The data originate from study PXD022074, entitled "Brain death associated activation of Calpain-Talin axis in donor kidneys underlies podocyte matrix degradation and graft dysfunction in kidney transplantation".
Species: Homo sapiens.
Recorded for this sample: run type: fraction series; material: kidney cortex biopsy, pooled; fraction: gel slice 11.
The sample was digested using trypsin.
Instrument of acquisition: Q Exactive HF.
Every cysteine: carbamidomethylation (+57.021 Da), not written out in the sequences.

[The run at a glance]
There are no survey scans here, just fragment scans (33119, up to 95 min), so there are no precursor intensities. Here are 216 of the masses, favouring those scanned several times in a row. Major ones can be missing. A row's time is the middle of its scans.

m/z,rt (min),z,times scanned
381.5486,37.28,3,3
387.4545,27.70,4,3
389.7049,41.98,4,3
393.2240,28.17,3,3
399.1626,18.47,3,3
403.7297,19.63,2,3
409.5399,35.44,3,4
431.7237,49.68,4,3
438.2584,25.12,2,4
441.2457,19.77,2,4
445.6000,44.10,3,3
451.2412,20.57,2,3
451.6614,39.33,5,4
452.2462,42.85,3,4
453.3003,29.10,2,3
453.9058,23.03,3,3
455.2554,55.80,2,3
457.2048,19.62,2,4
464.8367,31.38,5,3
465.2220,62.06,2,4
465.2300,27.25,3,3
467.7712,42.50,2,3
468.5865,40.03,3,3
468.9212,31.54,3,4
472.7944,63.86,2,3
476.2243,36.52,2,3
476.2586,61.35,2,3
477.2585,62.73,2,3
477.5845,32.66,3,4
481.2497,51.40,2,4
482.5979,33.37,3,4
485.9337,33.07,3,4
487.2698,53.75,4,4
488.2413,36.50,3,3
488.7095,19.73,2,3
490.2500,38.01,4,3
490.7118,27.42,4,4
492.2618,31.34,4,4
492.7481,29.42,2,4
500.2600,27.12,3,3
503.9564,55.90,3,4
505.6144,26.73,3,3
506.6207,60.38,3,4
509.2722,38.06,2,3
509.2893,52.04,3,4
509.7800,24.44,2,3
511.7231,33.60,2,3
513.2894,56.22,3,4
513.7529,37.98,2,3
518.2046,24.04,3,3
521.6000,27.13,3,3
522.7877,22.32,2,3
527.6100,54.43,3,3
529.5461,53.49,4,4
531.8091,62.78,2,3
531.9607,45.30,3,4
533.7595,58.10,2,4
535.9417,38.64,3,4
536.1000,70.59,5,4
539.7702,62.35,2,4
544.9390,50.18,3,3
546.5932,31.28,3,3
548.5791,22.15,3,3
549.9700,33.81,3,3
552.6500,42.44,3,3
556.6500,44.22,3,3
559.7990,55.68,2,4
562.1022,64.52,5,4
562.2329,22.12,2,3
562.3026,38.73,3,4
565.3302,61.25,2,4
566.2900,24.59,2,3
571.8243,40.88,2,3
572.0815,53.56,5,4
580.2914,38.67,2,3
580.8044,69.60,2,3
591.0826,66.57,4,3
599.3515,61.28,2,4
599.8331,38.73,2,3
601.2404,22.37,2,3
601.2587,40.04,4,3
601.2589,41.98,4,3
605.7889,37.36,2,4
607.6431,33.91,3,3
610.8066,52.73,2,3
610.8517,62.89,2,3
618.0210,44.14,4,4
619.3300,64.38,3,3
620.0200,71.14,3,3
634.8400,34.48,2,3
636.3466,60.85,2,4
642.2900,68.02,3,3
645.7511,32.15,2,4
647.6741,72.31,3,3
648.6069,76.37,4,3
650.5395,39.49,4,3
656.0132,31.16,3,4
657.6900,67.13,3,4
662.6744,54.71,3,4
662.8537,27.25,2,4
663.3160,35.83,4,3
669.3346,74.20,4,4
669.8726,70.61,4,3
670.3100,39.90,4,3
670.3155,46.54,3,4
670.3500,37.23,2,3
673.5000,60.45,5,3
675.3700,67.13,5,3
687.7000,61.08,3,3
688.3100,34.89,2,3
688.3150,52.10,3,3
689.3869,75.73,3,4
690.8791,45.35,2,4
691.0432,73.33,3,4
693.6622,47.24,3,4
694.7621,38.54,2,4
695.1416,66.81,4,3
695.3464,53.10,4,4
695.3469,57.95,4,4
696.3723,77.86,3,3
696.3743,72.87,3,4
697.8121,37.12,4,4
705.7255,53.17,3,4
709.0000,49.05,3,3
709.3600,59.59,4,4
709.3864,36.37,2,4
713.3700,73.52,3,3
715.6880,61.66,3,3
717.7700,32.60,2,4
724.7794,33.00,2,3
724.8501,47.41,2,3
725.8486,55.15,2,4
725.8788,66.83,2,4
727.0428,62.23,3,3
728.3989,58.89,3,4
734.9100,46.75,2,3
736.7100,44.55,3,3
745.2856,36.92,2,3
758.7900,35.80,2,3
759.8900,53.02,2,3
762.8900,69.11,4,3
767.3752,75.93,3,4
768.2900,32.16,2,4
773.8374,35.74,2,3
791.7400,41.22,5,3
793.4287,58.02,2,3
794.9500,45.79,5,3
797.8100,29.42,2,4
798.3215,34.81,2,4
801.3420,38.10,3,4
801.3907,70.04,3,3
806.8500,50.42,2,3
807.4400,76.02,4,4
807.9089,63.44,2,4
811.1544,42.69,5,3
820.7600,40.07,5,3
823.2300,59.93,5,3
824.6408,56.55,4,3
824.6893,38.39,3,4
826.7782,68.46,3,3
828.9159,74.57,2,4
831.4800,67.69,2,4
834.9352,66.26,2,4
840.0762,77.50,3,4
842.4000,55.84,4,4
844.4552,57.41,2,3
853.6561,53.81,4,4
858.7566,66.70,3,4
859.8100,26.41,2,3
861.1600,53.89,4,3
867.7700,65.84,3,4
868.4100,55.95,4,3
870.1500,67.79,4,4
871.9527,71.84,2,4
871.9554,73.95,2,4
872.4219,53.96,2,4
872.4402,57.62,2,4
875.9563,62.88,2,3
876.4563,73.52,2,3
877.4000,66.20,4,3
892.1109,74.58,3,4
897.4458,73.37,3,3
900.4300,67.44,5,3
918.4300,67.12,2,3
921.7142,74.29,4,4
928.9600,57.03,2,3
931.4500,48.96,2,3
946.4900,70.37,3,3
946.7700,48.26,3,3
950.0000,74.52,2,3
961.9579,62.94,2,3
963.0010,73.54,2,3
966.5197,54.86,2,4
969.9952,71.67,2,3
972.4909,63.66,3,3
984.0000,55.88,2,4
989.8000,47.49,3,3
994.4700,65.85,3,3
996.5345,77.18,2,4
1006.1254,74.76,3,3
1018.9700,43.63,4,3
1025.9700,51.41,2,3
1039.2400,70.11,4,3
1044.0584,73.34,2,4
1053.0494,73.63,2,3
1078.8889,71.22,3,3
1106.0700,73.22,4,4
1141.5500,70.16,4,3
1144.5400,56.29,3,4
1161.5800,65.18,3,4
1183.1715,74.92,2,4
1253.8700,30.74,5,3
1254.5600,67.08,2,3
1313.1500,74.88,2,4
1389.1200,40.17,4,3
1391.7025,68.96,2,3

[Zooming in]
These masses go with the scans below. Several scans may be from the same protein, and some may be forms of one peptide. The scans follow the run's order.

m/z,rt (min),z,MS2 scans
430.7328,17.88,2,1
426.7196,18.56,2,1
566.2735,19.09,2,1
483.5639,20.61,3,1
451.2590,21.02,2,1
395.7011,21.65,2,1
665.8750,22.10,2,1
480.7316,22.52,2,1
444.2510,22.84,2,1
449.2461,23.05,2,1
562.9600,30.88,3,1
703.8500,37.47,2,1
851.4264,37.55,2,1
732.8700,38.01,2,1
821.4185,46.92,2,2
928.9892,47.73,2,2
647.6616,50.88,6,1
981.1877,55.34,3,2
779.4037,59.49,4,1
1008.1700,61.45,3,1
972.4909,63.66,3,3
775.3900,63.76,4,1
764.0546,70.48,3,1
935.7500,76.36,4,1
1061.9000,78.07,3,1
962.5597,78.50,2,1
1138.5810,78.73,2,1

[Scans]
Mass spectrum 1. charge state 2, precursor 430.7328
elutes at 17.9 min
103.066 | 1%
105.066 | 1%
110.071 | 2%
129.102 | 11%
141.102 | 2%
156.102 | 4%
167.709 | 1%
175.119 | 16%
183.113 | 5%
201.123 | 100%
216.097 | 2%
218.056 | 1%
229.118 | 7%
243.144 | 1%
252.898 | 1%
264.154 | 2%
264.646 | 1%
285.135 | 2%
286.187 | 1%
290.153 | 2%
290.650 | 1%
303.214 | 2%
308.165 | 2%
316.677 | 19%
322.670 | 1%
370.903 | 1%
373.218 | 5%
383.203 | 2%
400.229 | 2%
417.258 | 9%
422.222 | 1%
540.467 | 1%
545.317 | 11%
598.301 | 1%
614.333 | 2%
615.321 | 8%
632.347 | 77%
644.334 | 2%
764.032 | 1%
Annotated peaks: 175.119 y1, 303.214 y2, 417.258 y3, 545.317 y4, 632.347 y5, 316.677 y5²⁺, 373.218 y6²⁺, 229.118 b2, 286.187 y2-NH3, 400.229 y3-NH3, 264.646 y4-NH3²⁺, 614.333 y5-H2O, 615.321 y5-NH3, 308.165 y5-NH3²⁺, 201.123 a2, 422.222 p-NH3²⁺, 216.097 int(SQ), 243.144 int(NK)
Sequence: DISQNKR
Assignment confidence: 99%

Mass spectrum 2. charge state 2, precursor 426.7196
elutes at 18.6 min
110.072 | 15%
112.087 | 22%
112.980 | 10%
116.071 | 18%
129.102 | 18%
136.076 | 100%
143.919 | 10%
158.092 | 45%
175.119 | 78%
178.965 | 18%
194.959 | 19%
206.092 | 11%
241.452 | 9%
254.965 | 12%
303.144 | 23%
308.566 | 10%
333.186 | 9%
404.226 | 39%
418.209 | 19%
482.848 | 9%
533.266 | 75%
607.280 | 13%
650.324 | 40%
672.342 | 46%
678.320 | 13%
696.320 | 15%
Annotated peaks: 175.119 y1, 333.186 y3, 404.226 y4, 533.266 y5, 607.280 b5, 678.320 b6, 158.092 y1-NH3, 672.342 y6-NH3, 303.144 b2-NH3, 650.324 a6, 418.209 p-NH3²⁺, 112.087 imm. R-NH3, 136.076 imm. Y
Sequence: YREASAR
Assignment confidence: 99%

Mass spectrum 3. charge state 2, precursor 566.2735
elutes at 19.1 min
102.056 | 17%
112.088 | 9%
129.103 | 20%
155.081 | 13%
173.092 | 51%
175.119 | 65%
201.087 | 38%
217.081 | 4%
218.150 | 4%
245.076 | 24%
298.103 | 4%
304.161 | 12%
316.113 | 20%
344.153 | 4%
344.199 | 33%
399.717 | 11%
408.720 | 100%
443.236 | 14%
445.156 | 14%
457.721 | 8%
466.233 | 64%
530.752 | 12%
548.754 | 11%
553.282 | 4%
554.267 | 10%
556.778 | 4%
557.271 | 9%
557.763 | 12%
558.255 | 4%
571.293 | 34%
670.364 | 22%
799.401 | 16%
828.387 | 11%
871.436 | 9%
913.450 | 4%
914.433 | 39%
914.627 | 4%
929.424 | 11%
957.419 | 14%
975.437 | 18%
Annotated peaks: 175.119 y1, 304.161 y2, 344.199 y5²⁺, 408.720 y6²⁺, 466.233 y7²⁺, 530.752 y8²⁺, 201.087 b2, 316.113 b3, 445.156 b4, 828.387 b7, 957.419 b8, 443.236 y3-NH3, 571.293 y4-NH3, 670.364 y5-NH3, 799.401 y6-NH3, 399.717 y6-H2O²⁺, 913.450 y7-H2O, 914.433 y7-NH3, 457.721 y7-NH3²⁺, 298.103 b3-H2O, 173.092 a2, 557.271 p-H2O²⁺, 557.763 p-NH3²⁺, 217.081 int(ED-CO), 245.076 int(ED), 102.056 imm. E, 112.088 imm. R-NH3
Sequence: AEDEVQRER
Assignment confidence: 99%

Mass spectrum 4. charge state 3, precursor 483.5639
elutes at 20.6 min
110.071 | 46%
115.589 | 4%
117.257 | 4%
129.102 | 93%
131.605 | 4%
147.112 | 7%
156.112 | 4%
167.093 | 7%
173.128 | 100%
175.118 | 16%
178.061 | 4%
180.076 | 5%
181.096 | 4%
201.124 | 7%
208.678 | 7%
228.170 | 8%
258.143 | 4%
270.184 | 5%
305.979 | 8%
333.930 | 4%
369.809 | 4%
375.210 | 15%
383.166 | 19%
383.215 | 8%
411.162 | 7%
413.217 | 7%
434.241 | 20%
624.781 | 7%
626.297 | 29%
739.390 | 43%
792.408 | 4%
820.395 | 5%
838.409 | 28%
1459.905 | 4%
Annotated peaks: none
Sequence: no peptide assigned

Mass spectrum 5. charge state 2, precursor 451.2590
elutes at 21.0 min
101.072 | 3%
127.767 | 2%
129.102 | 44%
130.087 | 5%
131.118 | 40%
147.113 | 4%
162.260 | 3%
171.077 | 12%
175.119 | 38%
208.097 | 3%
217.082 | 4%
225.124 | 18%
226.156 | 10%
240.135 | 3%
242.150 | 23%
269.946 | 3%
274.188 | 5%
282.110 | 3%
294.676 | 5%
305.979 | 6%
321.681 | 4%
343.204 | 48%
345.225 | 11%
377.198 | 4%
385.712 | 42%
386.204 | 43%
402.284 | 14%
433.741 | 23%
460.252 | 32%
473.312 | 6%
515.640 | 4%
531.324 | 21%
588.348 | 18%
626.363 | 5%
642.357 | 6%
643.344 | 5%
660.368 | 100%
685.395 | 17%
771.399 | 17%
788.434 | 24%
Annotated peaks: 175.119 y1, 274.188 y2, 402.284 y3, 531.324 y4, 660.368 y5, 788.434 y6, 242.150 b2, 642.357 y5-H2O, 643.344 y5-NH3, 321.681 y5-H2O²⁺, 771.399 y6-NH3, 385.712 y6-H2O²⁺, 386.204 y6-NH3²⁺, 225.124 b2-NH3, 101.072 imm. Q
Sequence: LQEEKVR
Assignment confidence: 99%

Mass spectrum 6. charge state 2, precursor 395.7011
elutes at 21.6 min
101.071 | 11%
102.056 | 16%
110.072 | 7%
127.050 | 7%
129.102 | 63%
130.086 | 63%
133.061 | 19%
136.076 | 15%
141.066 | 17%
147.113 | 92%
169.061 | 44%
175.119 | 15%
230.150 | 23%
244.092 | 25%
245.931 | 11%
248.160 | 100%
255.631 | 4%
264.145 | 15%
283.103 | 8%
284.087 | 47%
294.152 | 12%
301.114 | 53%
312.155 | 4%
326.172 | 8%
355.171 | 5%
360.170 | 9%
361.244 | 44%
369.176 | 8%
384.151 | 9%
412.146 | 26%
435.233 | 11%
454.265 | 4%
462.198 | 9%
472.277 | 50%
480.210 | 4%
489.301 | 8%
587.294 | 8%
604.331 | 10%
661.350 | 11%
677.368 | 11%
Annotated peaks: 147.113 y1, 248.160 y2, 361.244 y3, 489.301 y4, 604.331 y5, 661.350 y6, 129.102 y1-H2O, 130.086 y1-NH3, 230.150 y2-H2O, 472.277 y4-NH3, 294.152 y5-NH3²⁺, 169.061 b2-H2O, 284.087 b3-H2O, 412.146 b4-H2O, 102.056 a1, 244.092 int(DQ), 301.114 int(GDQ), 101.071 imm. Q
Sequence: EGDQLTK
Assignment confidence: 99%

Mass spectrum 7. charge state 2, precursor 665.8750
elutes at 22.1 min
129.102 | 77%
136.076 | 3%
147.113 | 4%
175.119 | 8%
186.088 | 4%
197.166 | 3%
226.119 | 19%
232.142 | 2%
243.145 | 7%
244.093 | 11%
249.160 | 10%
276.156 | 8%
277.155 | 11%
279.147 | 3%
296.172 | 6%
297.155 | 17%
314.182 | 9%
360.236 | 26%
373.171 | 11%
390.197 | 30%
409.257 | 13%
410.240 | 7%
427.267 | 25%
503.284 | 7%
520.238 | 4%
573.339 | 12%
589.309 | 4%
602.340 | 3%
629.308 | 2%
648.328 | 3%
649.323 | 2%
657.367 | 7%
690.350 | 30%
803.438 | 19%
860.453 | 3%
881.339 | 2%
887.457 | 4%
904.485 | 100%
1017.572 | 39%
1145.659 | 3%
Annotated peaks: 175.119 y1, 232.142 y2, 360.236 y3, 589.309 y5, 690.350 y6, 803.438 y7, 904.485 y8, 1017.572 y9, 1145.659 y10, 573.339 y10²⁺, 186.088 b2, 314.182 b3, 427.267 b4, 887.457 y8-NH3, 296.172 b3-H2O, 297.155 b3-NH3, 409.257 b4-H2O, 410.240 b4-NH3, 657.367 p-NH3²⁺, 243.145 int(NK)
Sequence: ANKITITNDKGR
Assignment confidence: 99%

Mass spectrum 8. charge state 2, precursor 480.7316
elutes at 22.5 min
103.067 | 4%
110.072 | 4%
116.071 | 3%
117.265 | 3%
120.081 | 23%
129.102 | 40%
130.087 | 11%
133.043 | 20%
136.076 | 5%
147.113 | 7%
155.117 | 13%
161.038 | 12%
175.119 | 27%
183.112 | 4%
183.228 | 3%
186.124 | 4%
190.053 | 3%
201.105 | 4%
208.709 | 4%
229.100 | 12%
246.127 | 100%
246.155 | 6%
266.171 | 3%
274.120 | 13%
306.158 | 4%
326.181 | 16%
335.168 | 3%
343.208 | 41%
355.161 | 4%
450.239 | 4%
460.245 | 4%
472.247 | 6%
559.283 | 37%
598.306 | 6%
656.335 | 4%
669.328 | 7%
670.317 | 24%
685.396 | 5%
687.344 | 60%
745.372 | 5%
Annotated peaks: 175.119 y1, 246.155 y2, 343.208 y3, 472.247 y4, 559.283 y5, 687.344 y6, 274.120 b2, 326.181 y3-NH3, 669.328 y6-H2O, 670.317 y6-NH3, 335.168 y6-H2O²⁺, 133.043 a1, 246.127 a2
Sequence: CLQSEPAR
Assignment confidence: 99%

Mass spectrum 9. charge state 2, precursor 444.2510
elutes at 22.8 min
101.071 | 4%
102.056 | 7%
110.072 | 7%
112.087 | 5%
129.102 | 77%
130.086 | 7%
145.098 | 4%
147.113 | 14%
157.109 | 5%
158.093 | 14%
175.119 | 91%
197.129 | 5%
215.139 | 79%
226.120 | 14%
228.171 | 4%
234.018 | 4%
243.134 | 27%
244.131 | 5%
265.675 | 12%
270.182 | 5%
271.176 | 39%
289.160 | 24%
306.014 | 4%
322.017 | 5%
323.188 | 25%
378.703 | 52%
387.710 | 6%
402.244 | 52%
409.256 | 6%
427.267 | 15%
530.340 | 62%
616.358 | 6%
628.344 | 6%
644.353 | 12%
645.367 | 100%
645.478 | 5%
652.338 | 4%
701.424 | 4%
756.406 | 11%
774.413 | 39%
Annotated peaks: 175.119 y1, 289.160 y2, 402.244 y3, 530.340 y4, 265.675 y4²⁺, 645.367 y5, 323.188 y5²⁺, 774.413 y6, 387.710 y6²⁺, 243.134 b2, 157.109 y1-H2O, 158.093 y1-NH3, 628.344 y5-NH3, 756.406 y6-H2O, 378.703 y6-H2O²⁺, 215.139 a2, 244.131 int(DK), 102.056 imm. E, 112.087 imm. R-NH3
Sequence: LEDKLNR
Assignment confidence: 99%

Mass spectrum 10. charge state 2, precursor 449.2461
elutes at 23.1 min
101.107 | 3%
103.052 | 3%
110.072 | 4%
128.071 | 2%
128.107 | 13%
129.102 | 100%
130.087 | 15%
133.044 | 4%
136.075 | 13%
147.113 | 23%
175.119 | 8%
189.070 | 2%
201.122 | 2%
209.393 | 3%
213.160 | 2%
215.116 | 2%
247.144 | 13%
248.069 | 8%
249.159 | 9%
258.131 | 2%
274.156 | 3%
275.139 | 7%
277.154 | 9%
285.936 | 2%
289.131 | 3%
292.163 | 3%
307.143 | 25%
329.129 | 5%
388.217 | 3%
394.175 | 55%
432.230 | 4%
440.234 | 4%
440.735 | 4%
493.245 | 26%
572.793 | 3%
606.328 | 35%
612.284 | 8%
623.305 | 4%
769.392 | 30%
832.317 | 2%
Annotated peaks: 147.113 y1, 307.143 y2, 394.175 y3, 493.245 y4, 606.328 y5, 769.392 y6, 292.163 b2, 129.102 y1-H2O, 130.087 y1-NH3, 289.131 y2-H2O, 274.156 b2-H2O, 275.139 b2-NH3, 101.107 a1, 440.735 p-NH3²⁺, 213.160 int(IV), 248.069 int(SC), 249.159 int(YI-CO), 277.154 int(YI), 133.044 imm. C(cam), 136.075 imm. Y
Sequence: KYIVSCK
Assignment confidence: 99%

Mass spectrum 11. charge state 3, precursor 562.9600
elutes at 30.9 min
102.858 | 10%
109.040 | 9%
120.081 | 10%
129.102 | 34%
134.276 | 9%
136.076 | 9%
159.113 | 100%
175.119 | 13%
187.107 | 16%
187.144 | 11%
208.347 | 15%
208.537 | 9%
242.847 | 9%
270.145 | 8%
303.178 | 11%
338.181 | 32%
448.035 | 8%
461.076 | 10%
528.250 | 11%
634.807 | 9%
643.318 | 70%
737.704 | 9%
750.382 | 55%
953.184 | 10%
Annotated peaks: 175.119 y1, 338.181 y2, 643.318 y10²⁺, 750.382 y12²⁺, 187.107 b2, 634.807 y10-NH3²⁺, 270.145 b3-H2O, 159.113 a2, 136.076 imm. Y
Sequence: SVTLPTHRETPEYR picked at isotope +1
Assignment confidence: 90%

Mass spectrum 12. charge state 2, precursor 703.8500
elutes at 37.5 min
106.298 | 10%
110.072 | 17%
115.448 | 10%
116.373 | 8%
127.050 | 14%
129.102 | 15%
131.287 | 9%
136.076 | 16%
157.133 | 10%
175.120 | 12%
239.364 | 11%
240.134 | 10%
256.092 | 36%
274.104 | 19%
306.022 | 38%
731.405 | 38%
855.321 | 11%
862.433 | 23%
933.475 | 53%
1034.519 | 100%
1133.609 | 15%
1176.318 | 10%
Annotated peaks: 175.120 y1, 731.405 y6, 862.433 y7, 933.475 y8, 1034.519 y9, 1133.609 y10, 274.104 b3, 127.050 b2-H2O, 256.092 b3-H2O
Sequence: GSEVTAMLEKGER
Assignment confidence: 99%

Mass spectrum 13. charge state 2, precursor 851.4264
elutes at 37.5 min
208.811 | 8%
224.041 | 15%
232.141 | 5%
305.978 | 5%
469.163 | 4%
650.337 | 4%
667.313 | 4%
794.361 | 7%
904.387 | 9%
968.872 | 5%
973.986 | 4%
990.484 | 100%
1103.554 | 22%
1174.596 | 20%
Annotated peaks: 232.141 y2, 794.361 y8, 990.484 y10, 1103.554 y11, 1174.596 y12
Sequence: LDNGQALPVTSASSEGR
Assignment confidence: 90%

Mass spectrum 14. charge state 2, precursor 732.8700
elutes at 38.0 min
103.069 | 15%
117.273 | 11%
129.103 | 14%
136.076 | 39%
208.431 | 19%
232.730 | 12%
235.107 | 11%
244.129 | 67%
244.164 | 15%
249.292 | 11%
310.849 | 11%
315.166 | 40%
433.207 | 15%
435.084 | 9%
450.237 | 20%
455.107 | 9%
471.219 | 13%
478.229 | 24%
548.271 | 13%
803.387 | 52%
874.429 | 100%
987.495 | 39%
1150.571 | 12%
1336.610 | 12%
Annotated peaks: 548.271 y6, 803.387 y9, 874.429 y10, 1150.571 y12, 244.129 b3, 315.166 b4, 478.229 b5, 129.103 y1-H2O, 450.237 a5, 235.107 int(AY), 471.219 int(PSGSAA), 136.076 imm. Y
Sequence: SGVAYIAAPSGSAADK
Assignment confidence: 90%

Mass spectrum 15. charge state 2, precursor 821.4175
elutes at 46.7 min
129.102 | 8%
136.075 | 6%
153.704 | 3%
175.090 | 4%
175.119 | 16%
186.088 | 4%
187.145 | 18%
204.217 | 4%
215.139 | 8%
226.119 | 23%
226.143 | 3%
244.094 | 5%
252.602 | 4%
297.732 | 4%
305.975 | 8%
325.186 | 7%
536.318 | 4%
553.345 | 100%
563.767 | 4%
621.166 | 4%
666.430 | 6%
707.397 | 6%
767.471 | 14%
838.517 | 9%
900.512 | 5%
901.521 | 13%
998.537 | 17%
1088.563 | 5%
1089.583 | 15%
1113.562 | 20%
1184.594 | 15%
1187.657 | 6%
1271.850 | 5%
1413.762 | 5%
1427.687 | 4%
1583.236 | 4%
Annotated peaks: none
Sequence: unassigned

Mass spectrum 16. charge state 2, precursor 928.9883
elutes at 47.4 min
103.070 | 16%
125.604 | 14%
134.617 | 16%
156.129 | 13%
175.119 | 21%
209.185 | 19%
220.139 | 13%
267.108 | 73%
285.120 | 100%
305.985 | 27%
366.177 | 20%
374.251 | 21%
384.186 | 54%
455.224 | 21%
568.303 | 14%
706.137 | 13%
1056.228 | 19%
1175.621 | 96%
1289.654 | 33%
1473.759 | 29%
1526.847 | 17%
Annotated peaks: 175.119 y1, 374.251 y3, 1175.621 y10, 1289.654 y11, 1473.759 y13, 285.120 b2, 384.186 b3, 455.224 b4, 568.303 b5, 267.108 b2-H2O, 366.177 b3-H2O
Sequence: [Acetyl]-NQVALNPQNTVFDAKR
Assignment confidence: 40%
Other possibilities: another sequence or form, probability 60%

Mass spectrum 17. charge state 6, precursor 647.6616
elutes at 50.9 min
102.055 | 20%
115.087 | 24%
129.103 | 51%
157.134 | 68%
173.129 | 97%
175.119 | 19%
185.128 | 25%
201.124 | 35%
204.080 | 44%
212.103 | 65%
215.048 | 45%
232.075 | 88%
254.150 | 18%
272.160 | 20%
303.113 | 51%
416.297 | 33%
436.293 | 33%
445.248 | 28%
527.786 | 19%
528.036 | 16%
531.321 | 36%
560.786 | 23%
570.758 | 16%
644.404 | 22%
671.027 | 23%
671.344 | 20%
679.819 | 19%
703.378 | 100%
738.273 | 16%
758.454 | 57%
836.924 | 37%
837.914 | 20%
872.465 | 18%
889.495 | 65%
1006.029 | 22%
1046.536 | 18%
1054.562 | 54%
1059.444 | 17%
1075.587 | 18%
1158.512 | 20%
Annotated peaks: 175.119 y1, 416.297 y3, 531.321 y4, 644.404 y5, 758.454 y6, 889.495 y7, 445.248 y7²⁺, 1075.587 y9, 836.924 y15²⁺, 1006.029 y18²⁺, 671.027 y18³⁺, 1054.562 y19²⁺, 703.378 y19³⁺, 232.075 b2, 303.113 b3, 872.465 y7-NH3, 204.080 a2, 157.134 int(AL-CO), 173.129 int(LS-CO), 185.128 int(AL), 201.124 int(LS), 212.103 int(PN), 254.150 int(ALS-H2O), 272.160 int(ALS), 436.293 int(PPIK), 102.055 imm. E
Sequence: ACALSIEESCRPGDKVPPIKPNAGEESVMNLDKLR
Assignment confidence: 90%

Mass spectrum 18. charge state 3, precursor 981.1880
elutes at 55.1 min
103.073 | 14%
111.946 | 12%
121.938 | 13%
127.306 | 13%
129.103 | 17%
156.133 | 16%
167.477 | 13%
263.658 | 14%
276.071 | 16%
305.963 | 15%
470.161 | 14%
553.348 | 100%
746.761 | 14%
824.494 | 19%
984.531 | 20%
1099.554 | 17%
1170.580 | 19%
Annotated peaks: 553.348 y5, 824.494 y8, 984.531 y9, 1099.554 y10, 1170.580 y11
Sequence: VTLEYRPVIDKTLNEADCATVPPAIR
Assignment confidence: 60%
Other possibilities: another sequence or form, probability 40%

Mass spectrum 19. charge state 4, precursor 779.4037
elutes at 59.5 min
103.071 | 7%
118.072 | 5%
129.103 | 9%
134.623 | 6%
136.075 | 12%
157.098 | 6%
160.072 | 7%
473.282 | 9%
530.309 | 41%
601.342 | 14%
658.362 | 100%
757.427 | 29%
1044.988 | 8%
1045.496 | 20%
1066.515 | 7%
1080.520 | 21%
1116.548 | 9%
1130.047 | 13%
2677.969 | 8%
Annotated peaks: 473.282 y5, 530.309 y6, 601.342 y7, 658.362 y8, 757.427 y9, 1044.988 b19²⁺, 1080.520 b20²⁺, 1130.047 b21²⁺, 129.103 int(VG-CO), 157.098 int(VG), 136.075 imm. Y, 1045.496 b19²⁺ iso1
Sequence: AKVSDSISAQYPVVDHEFDAVVVGAGGAGLR
Assignment confidence: 90%

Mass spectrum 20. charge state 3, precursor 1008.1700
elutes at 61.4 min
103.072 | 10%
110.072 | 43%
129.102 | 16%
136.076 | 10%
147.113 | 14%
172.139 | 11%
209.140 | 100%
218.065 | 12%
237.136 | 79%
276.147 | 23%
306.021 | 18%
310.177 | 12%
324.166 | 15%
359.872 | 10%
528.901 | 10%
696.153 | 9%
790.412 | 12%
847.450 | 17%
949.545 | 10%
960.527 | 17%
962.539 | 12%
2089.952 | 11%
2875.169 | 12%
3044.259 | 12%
Annotated peaks: 147.113 y1, 310.177 y2, 237.136 b2, 324.166 b3, 847.450 b10, 960.527 b11, 129.102 y1-H2O, 209.140 a2, 110.072 imm. H, 136.076 imm. Y
Sequence: HVSPAGAAVGIPLSEDEAKVCMVYDLYK picked at isotope +3
Assignment confidence: 90%

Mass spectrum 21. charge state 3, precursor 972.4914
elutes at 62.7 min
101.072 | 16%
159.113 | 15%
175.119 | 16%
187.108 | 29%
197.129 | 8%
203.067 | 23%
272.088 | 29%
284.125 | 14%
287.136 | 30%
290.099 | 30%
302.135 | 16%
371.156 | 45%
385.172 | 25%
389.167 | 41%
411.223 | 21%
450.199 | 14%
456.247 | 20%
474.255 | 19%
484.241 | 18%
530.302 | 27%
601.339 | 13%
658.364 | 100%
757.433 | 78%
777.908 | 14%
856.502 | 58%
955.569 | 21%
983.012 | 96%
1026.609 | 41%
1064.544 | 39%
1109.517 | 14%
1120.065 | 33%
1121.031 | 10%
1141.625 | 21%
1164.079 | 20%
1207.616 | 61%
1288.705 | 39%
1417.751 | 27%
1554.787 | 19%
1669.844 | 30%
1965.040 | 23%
Compared with scan 19, this peptide measures about 199.13 Da lighter. The peaks in common include that scan's y6, y7, y8 and y9.
Annotated peaks: 175.119 y1, 530.302 y6, 601.339 y7, 658.364 y8, 757.433 y9, 856.502 y10, 955.569 y11, 1026.609 y12, 1141.625 y13, 1288.705 y14, 1417.751 y15, 1554.787 y16, 777.908 y16²⁺, 1669.844 y17, 1965.040 y20, 983.012 y20²⁺, 1064.544 y21²⁺, 1164.079 y23²⁺, 1207.616 y24²⁺, 187.108 b2, 302.135 b3, 389.167 b4, 1120.065 y22-NH3²⁺, 284.125 b3-H2O, 371.156 b4-H2O, 484.241 b5-H2O, 1121.031 b21-NH3²⁺, 159.113 a2, 197.129 int(PV), 203.067 int(SD), 272.088 int(SDS-H2O), 287.136 int(SAQ), 290.099 int(SDS), 411.223 int(PVVD), 450.199 int(SAQY), 101.072 imm. Q
Sequence: VSDSISAQYPVVDHEFDAVVVGAGGAGLR
Assignment confidence: 99%

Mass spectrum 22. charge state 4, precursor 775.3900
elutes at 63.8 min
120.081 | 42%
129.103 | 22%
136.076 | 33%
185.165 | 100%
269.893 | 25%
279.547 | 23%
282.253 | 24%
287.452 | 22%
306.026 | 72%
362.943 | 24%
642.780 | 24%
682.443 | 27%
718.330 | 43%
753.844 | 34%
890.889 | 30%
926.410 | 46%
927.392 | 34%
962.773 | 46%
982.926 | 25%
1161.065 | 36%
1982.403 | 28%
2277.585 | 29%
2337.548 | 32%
Annotated peaks: 718.330 y12²⁺, 753.844 y13²⁺, 890.889 y15²⁺, 926.410 y16²⁺, 1161.065 y20²⁺, 185.165 a2, 136.076 imm. Y
Sequence: LVYADTIKDLLANCAIQGDLESRDCSR picked at isotope +2
Assignment confidence: 60%
Other possibilities: another sequence or form, probability 40%

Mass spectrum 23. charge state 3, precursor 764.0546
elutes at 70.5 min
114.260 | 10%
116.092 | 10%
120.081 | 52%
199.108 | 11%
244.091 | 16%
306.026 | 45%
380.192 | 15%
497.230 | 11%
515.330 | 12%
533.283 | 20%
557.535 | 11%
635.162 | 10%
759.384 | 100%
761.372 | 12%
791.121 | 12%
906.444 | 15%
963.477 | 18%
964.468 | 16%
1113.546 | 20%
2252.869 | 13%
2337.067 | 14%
Annotated peaks: 533.283 y5, 759.384 y7, 380.192 y7²⁺, 906.444 y8, 244.091 b3, 1113.546 b11, 120.081 imm. F
Sequence: DAGLAVRDVSELTGFPEMLGGR
Assignment confidence: 90%

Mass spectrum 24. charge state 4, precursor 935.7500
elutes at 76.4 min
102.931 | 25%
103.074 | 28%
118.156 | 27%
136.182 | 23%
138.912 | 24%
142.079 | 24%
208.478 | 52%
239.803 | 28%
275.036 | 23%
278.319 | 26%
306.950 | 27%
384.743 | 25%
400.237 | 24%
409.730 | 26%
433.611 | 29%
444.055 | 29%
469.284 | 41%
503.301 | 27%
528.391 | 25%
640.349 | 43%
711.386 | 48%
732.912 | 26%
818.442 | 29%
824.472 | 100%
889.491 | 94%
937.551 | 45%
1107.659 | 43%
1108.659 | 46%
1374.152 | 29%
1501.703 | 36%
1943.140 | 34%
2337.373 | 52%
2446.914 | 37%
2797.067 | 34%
Annotated peaks: 503.301 y4, 640.349 y5, 711.386 y6, 824.472 y7, 937.551 y8, 469.284 y8²⁺, 1107.659 y10, 732.912 y13²⁺, 400.237 b4, 818.442 b8, 409.730 b8²⁺, 889.491 b9, 142.079 b3-H2O²⁺, 1108.659 y10 iso1
Sequence: RSGVAYIAAPSGSAADKVVIEACDELGIILAHTNLR picked at isotope +2
Assignment confidence: 90%

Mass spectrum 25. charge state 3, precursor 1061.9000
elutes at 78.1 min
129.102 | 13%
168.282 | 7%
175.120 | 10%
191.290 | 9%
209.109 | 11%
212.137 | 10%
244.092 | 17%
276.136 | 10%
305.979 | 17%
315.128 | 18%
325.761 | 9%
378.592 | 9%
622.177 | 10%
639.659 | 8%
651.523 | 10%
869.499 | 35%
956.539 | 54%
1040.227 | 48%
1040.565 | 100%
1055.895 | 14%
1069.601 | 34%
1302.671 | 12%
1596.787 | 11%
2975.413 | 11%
Annotated peaks: none
Sequence: not identified

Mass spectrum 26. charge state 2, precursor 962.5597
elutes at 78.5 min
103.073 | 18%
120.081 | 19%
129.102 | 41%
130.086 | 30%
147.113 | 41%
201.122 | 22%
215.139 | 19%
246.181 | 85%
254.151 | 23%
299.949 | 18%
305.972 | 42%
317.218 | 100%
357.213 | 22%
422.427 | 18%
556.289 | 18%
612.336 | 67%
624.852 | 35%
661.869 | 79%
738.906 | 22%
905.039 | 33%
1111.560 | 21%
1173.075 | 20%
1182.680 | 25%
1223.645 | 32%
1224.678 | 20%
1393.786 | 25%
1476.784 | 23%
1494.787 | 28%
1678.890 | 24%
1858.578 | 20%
Annotated peaks: 147.113 y1, 246.181 y2, 317.218 y3, 905.039 y17²⁺, 1223.645 b11, 612.336 b11²⁺, 661.869 b12²⁺, 1393.786 b13, 129.102 y1-H2O, 130.086 y1-NH3, 1476.784 b14-H2O, 738.906 b14-H2O²⁺, 201.122 a2, 215.139 int(TI), 357.213 int(ATIA)
Sequence: DLPESALRDLIVATIAVK
Assignment confidence: 90%

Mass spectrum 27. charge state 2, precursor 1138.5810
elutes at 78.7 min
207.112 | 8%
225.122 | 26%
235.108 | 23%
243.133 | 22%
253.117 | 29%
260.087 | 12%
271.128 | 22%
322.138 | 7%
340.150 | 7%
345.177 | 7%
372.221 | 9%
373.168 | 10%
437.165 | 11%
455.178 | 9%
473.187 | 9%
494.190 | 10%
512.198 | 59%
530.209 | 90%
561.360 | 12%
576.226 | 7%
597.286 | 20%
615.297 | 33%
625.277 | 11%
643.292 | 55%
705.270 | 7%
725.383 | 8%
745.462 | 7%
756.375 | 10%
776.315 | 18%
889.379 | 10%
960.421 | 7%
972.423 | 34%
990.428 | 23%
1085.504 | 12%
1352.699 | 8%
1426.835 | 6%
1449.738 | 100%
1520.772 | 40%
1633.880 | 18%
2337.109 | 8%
Annotated peaks: 561.360 y5, 1352.699 y12, 1449.738 y13, 725.383 y13²⁺, 1520.772 y14, 1633.880 y15, 271.128 b2, 473.187 b4, 530.209 b5, 643.292 b6, 756.375 b7, 253.117 b2-H2O, 340.150 b3-H2O, 455.178 b4-H2O, 512.198 b5-H2O, 625.277 b6-H2O, 243.133 a2, 615.297 a6, 260.087 int(SDG), 373.168 int(SDGI), 576.226 int(PGYEE), 705.270 int(PGYEEE)
Sequence: [Acetyl]-EVSDGIIAPGYEEEALTILSK
Assignment confidence: 35%
Other possibilities: another sequence or form, probability 65%

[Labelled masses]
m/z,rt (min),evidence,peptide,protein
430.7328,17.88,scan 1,DISQNKR,HSPA1A (or a close relative)
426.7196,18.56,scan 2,YREASAR,ACOT11
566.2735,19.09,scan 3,AEDEVQRER,HSPA1A
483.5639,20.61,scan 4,unassigned,-
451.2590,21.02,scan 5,LQEEKVR,NRBP1 (or a close relative)
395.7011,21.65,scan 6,EGDQLTK,ACOT11
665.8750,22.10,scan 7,ANKITITNDKGR,HSPA1A (or a close relative)
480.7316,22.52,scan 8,CLQSEPAR,NRBP1
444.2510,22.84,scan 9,LEDKLNR,NRBP1
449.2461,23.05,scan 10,KYIVSCK,ACOT11
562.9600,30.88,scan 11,SVTLPTHRETPEYR picked at isotope +1,ACOT11
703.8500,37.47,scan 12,GSEVTAMLEKGER,SYK
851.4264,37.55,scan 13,LDNGQALPVTSASSEGR,SLC13A2
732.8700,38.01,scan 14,SGVAYIAAPSGSAADK,ATIC
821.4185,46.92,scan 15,unassigned,-
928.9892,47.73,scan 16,[Acetyl]-NQVALNPQNTVFDAKR (only a guess),"HSPA1A, if the peptide is right"
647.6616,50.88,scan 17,ACALSIEESCRPGDKVPPIKPNAGEESVMNLDKLR,SDHA
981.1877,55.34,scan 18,VTLEYRPVIDKTLNEADCATVPPAIR (uncertain),"SDHA, if the peptide is right"
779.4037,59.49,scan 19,AKVSDSISAQYPVVDHEFDAVVVGAGGAGLR,SDHA
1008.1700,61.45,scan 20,HVSPAGAAVGIPLSEDEAKVCMVYDLYK picked at isotope +3,ATIC
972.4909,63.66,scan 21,VSDSISAQYPVVDHEFDAVVVGAGGAGLR,SDHA
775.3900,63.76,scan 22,LVYADTIKDLLANCAIQGDLESRDCSR picked at isotope +2 (uncertain),"ACOT11, if the peptide is right"
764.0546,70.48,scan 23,DAGLAVRDVSELTGFPEMLGGR,ATIC
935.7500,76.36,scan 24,RSGVAYIAAPSGSAADKVVIEACDELGIILAHTNLR picked at isotope +2,ATIC
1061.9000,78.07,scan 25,unassigned,-
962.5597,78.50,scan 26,DLPESALRDLIVATIAVK,ATIC
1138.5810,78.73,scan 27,[Acetyl]-EVSDGIIAPGYEEEALTILSK (only a guess),"ATIC, if the peptide is right"

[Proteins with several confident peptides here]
- Scans 1, 3 and 7: 3 peptides of Heat shock 70 kDa protein 1A (HSPA1A, P0DMV8). These scans cover residues 252-258, 498-509 and 527-535 of its 641 residues. 2 of the peptides could also come from a close relative. Scan 16 may belong here too.
- Scans 2, 6, 10 and 11: 4 peptides of Acyl-coenzyme A thioesterase 11 (ACOT11, Q8WXI4). These scans cover residues 349-355, 363-369, 510-523 and 537-543 of its 607 residues. Scan 22 may belong here too.
- Scans 5, 8 and 9: 3 peptides of Nuclear receptor-binding protein (NRBP1, Q9UHY1). These scans cover residues 109-115, 307-314 and 468-474 of its 535 residues. 1 of the peptides could also come from a close relative.
- Scans 14, 20, 23, 24 and 26: 5 peptides of Bifunctional purine biosynthesis protein ATIC (ATIC, P31939). These scans cover residues 43-64, 267-294, 409-426 and 553-588 of its 592 residues. Scan 27 may belong here too.
- Scans 17, 19 and 21: 3 peptides of Succinate dehydrogenase [ubiquinone] flavoprotein subunit, mitochondrial (SDHA, P31040). These scans cover residues 45-75 and 466-500 of its 664 residues. Scan 18 may belong here too.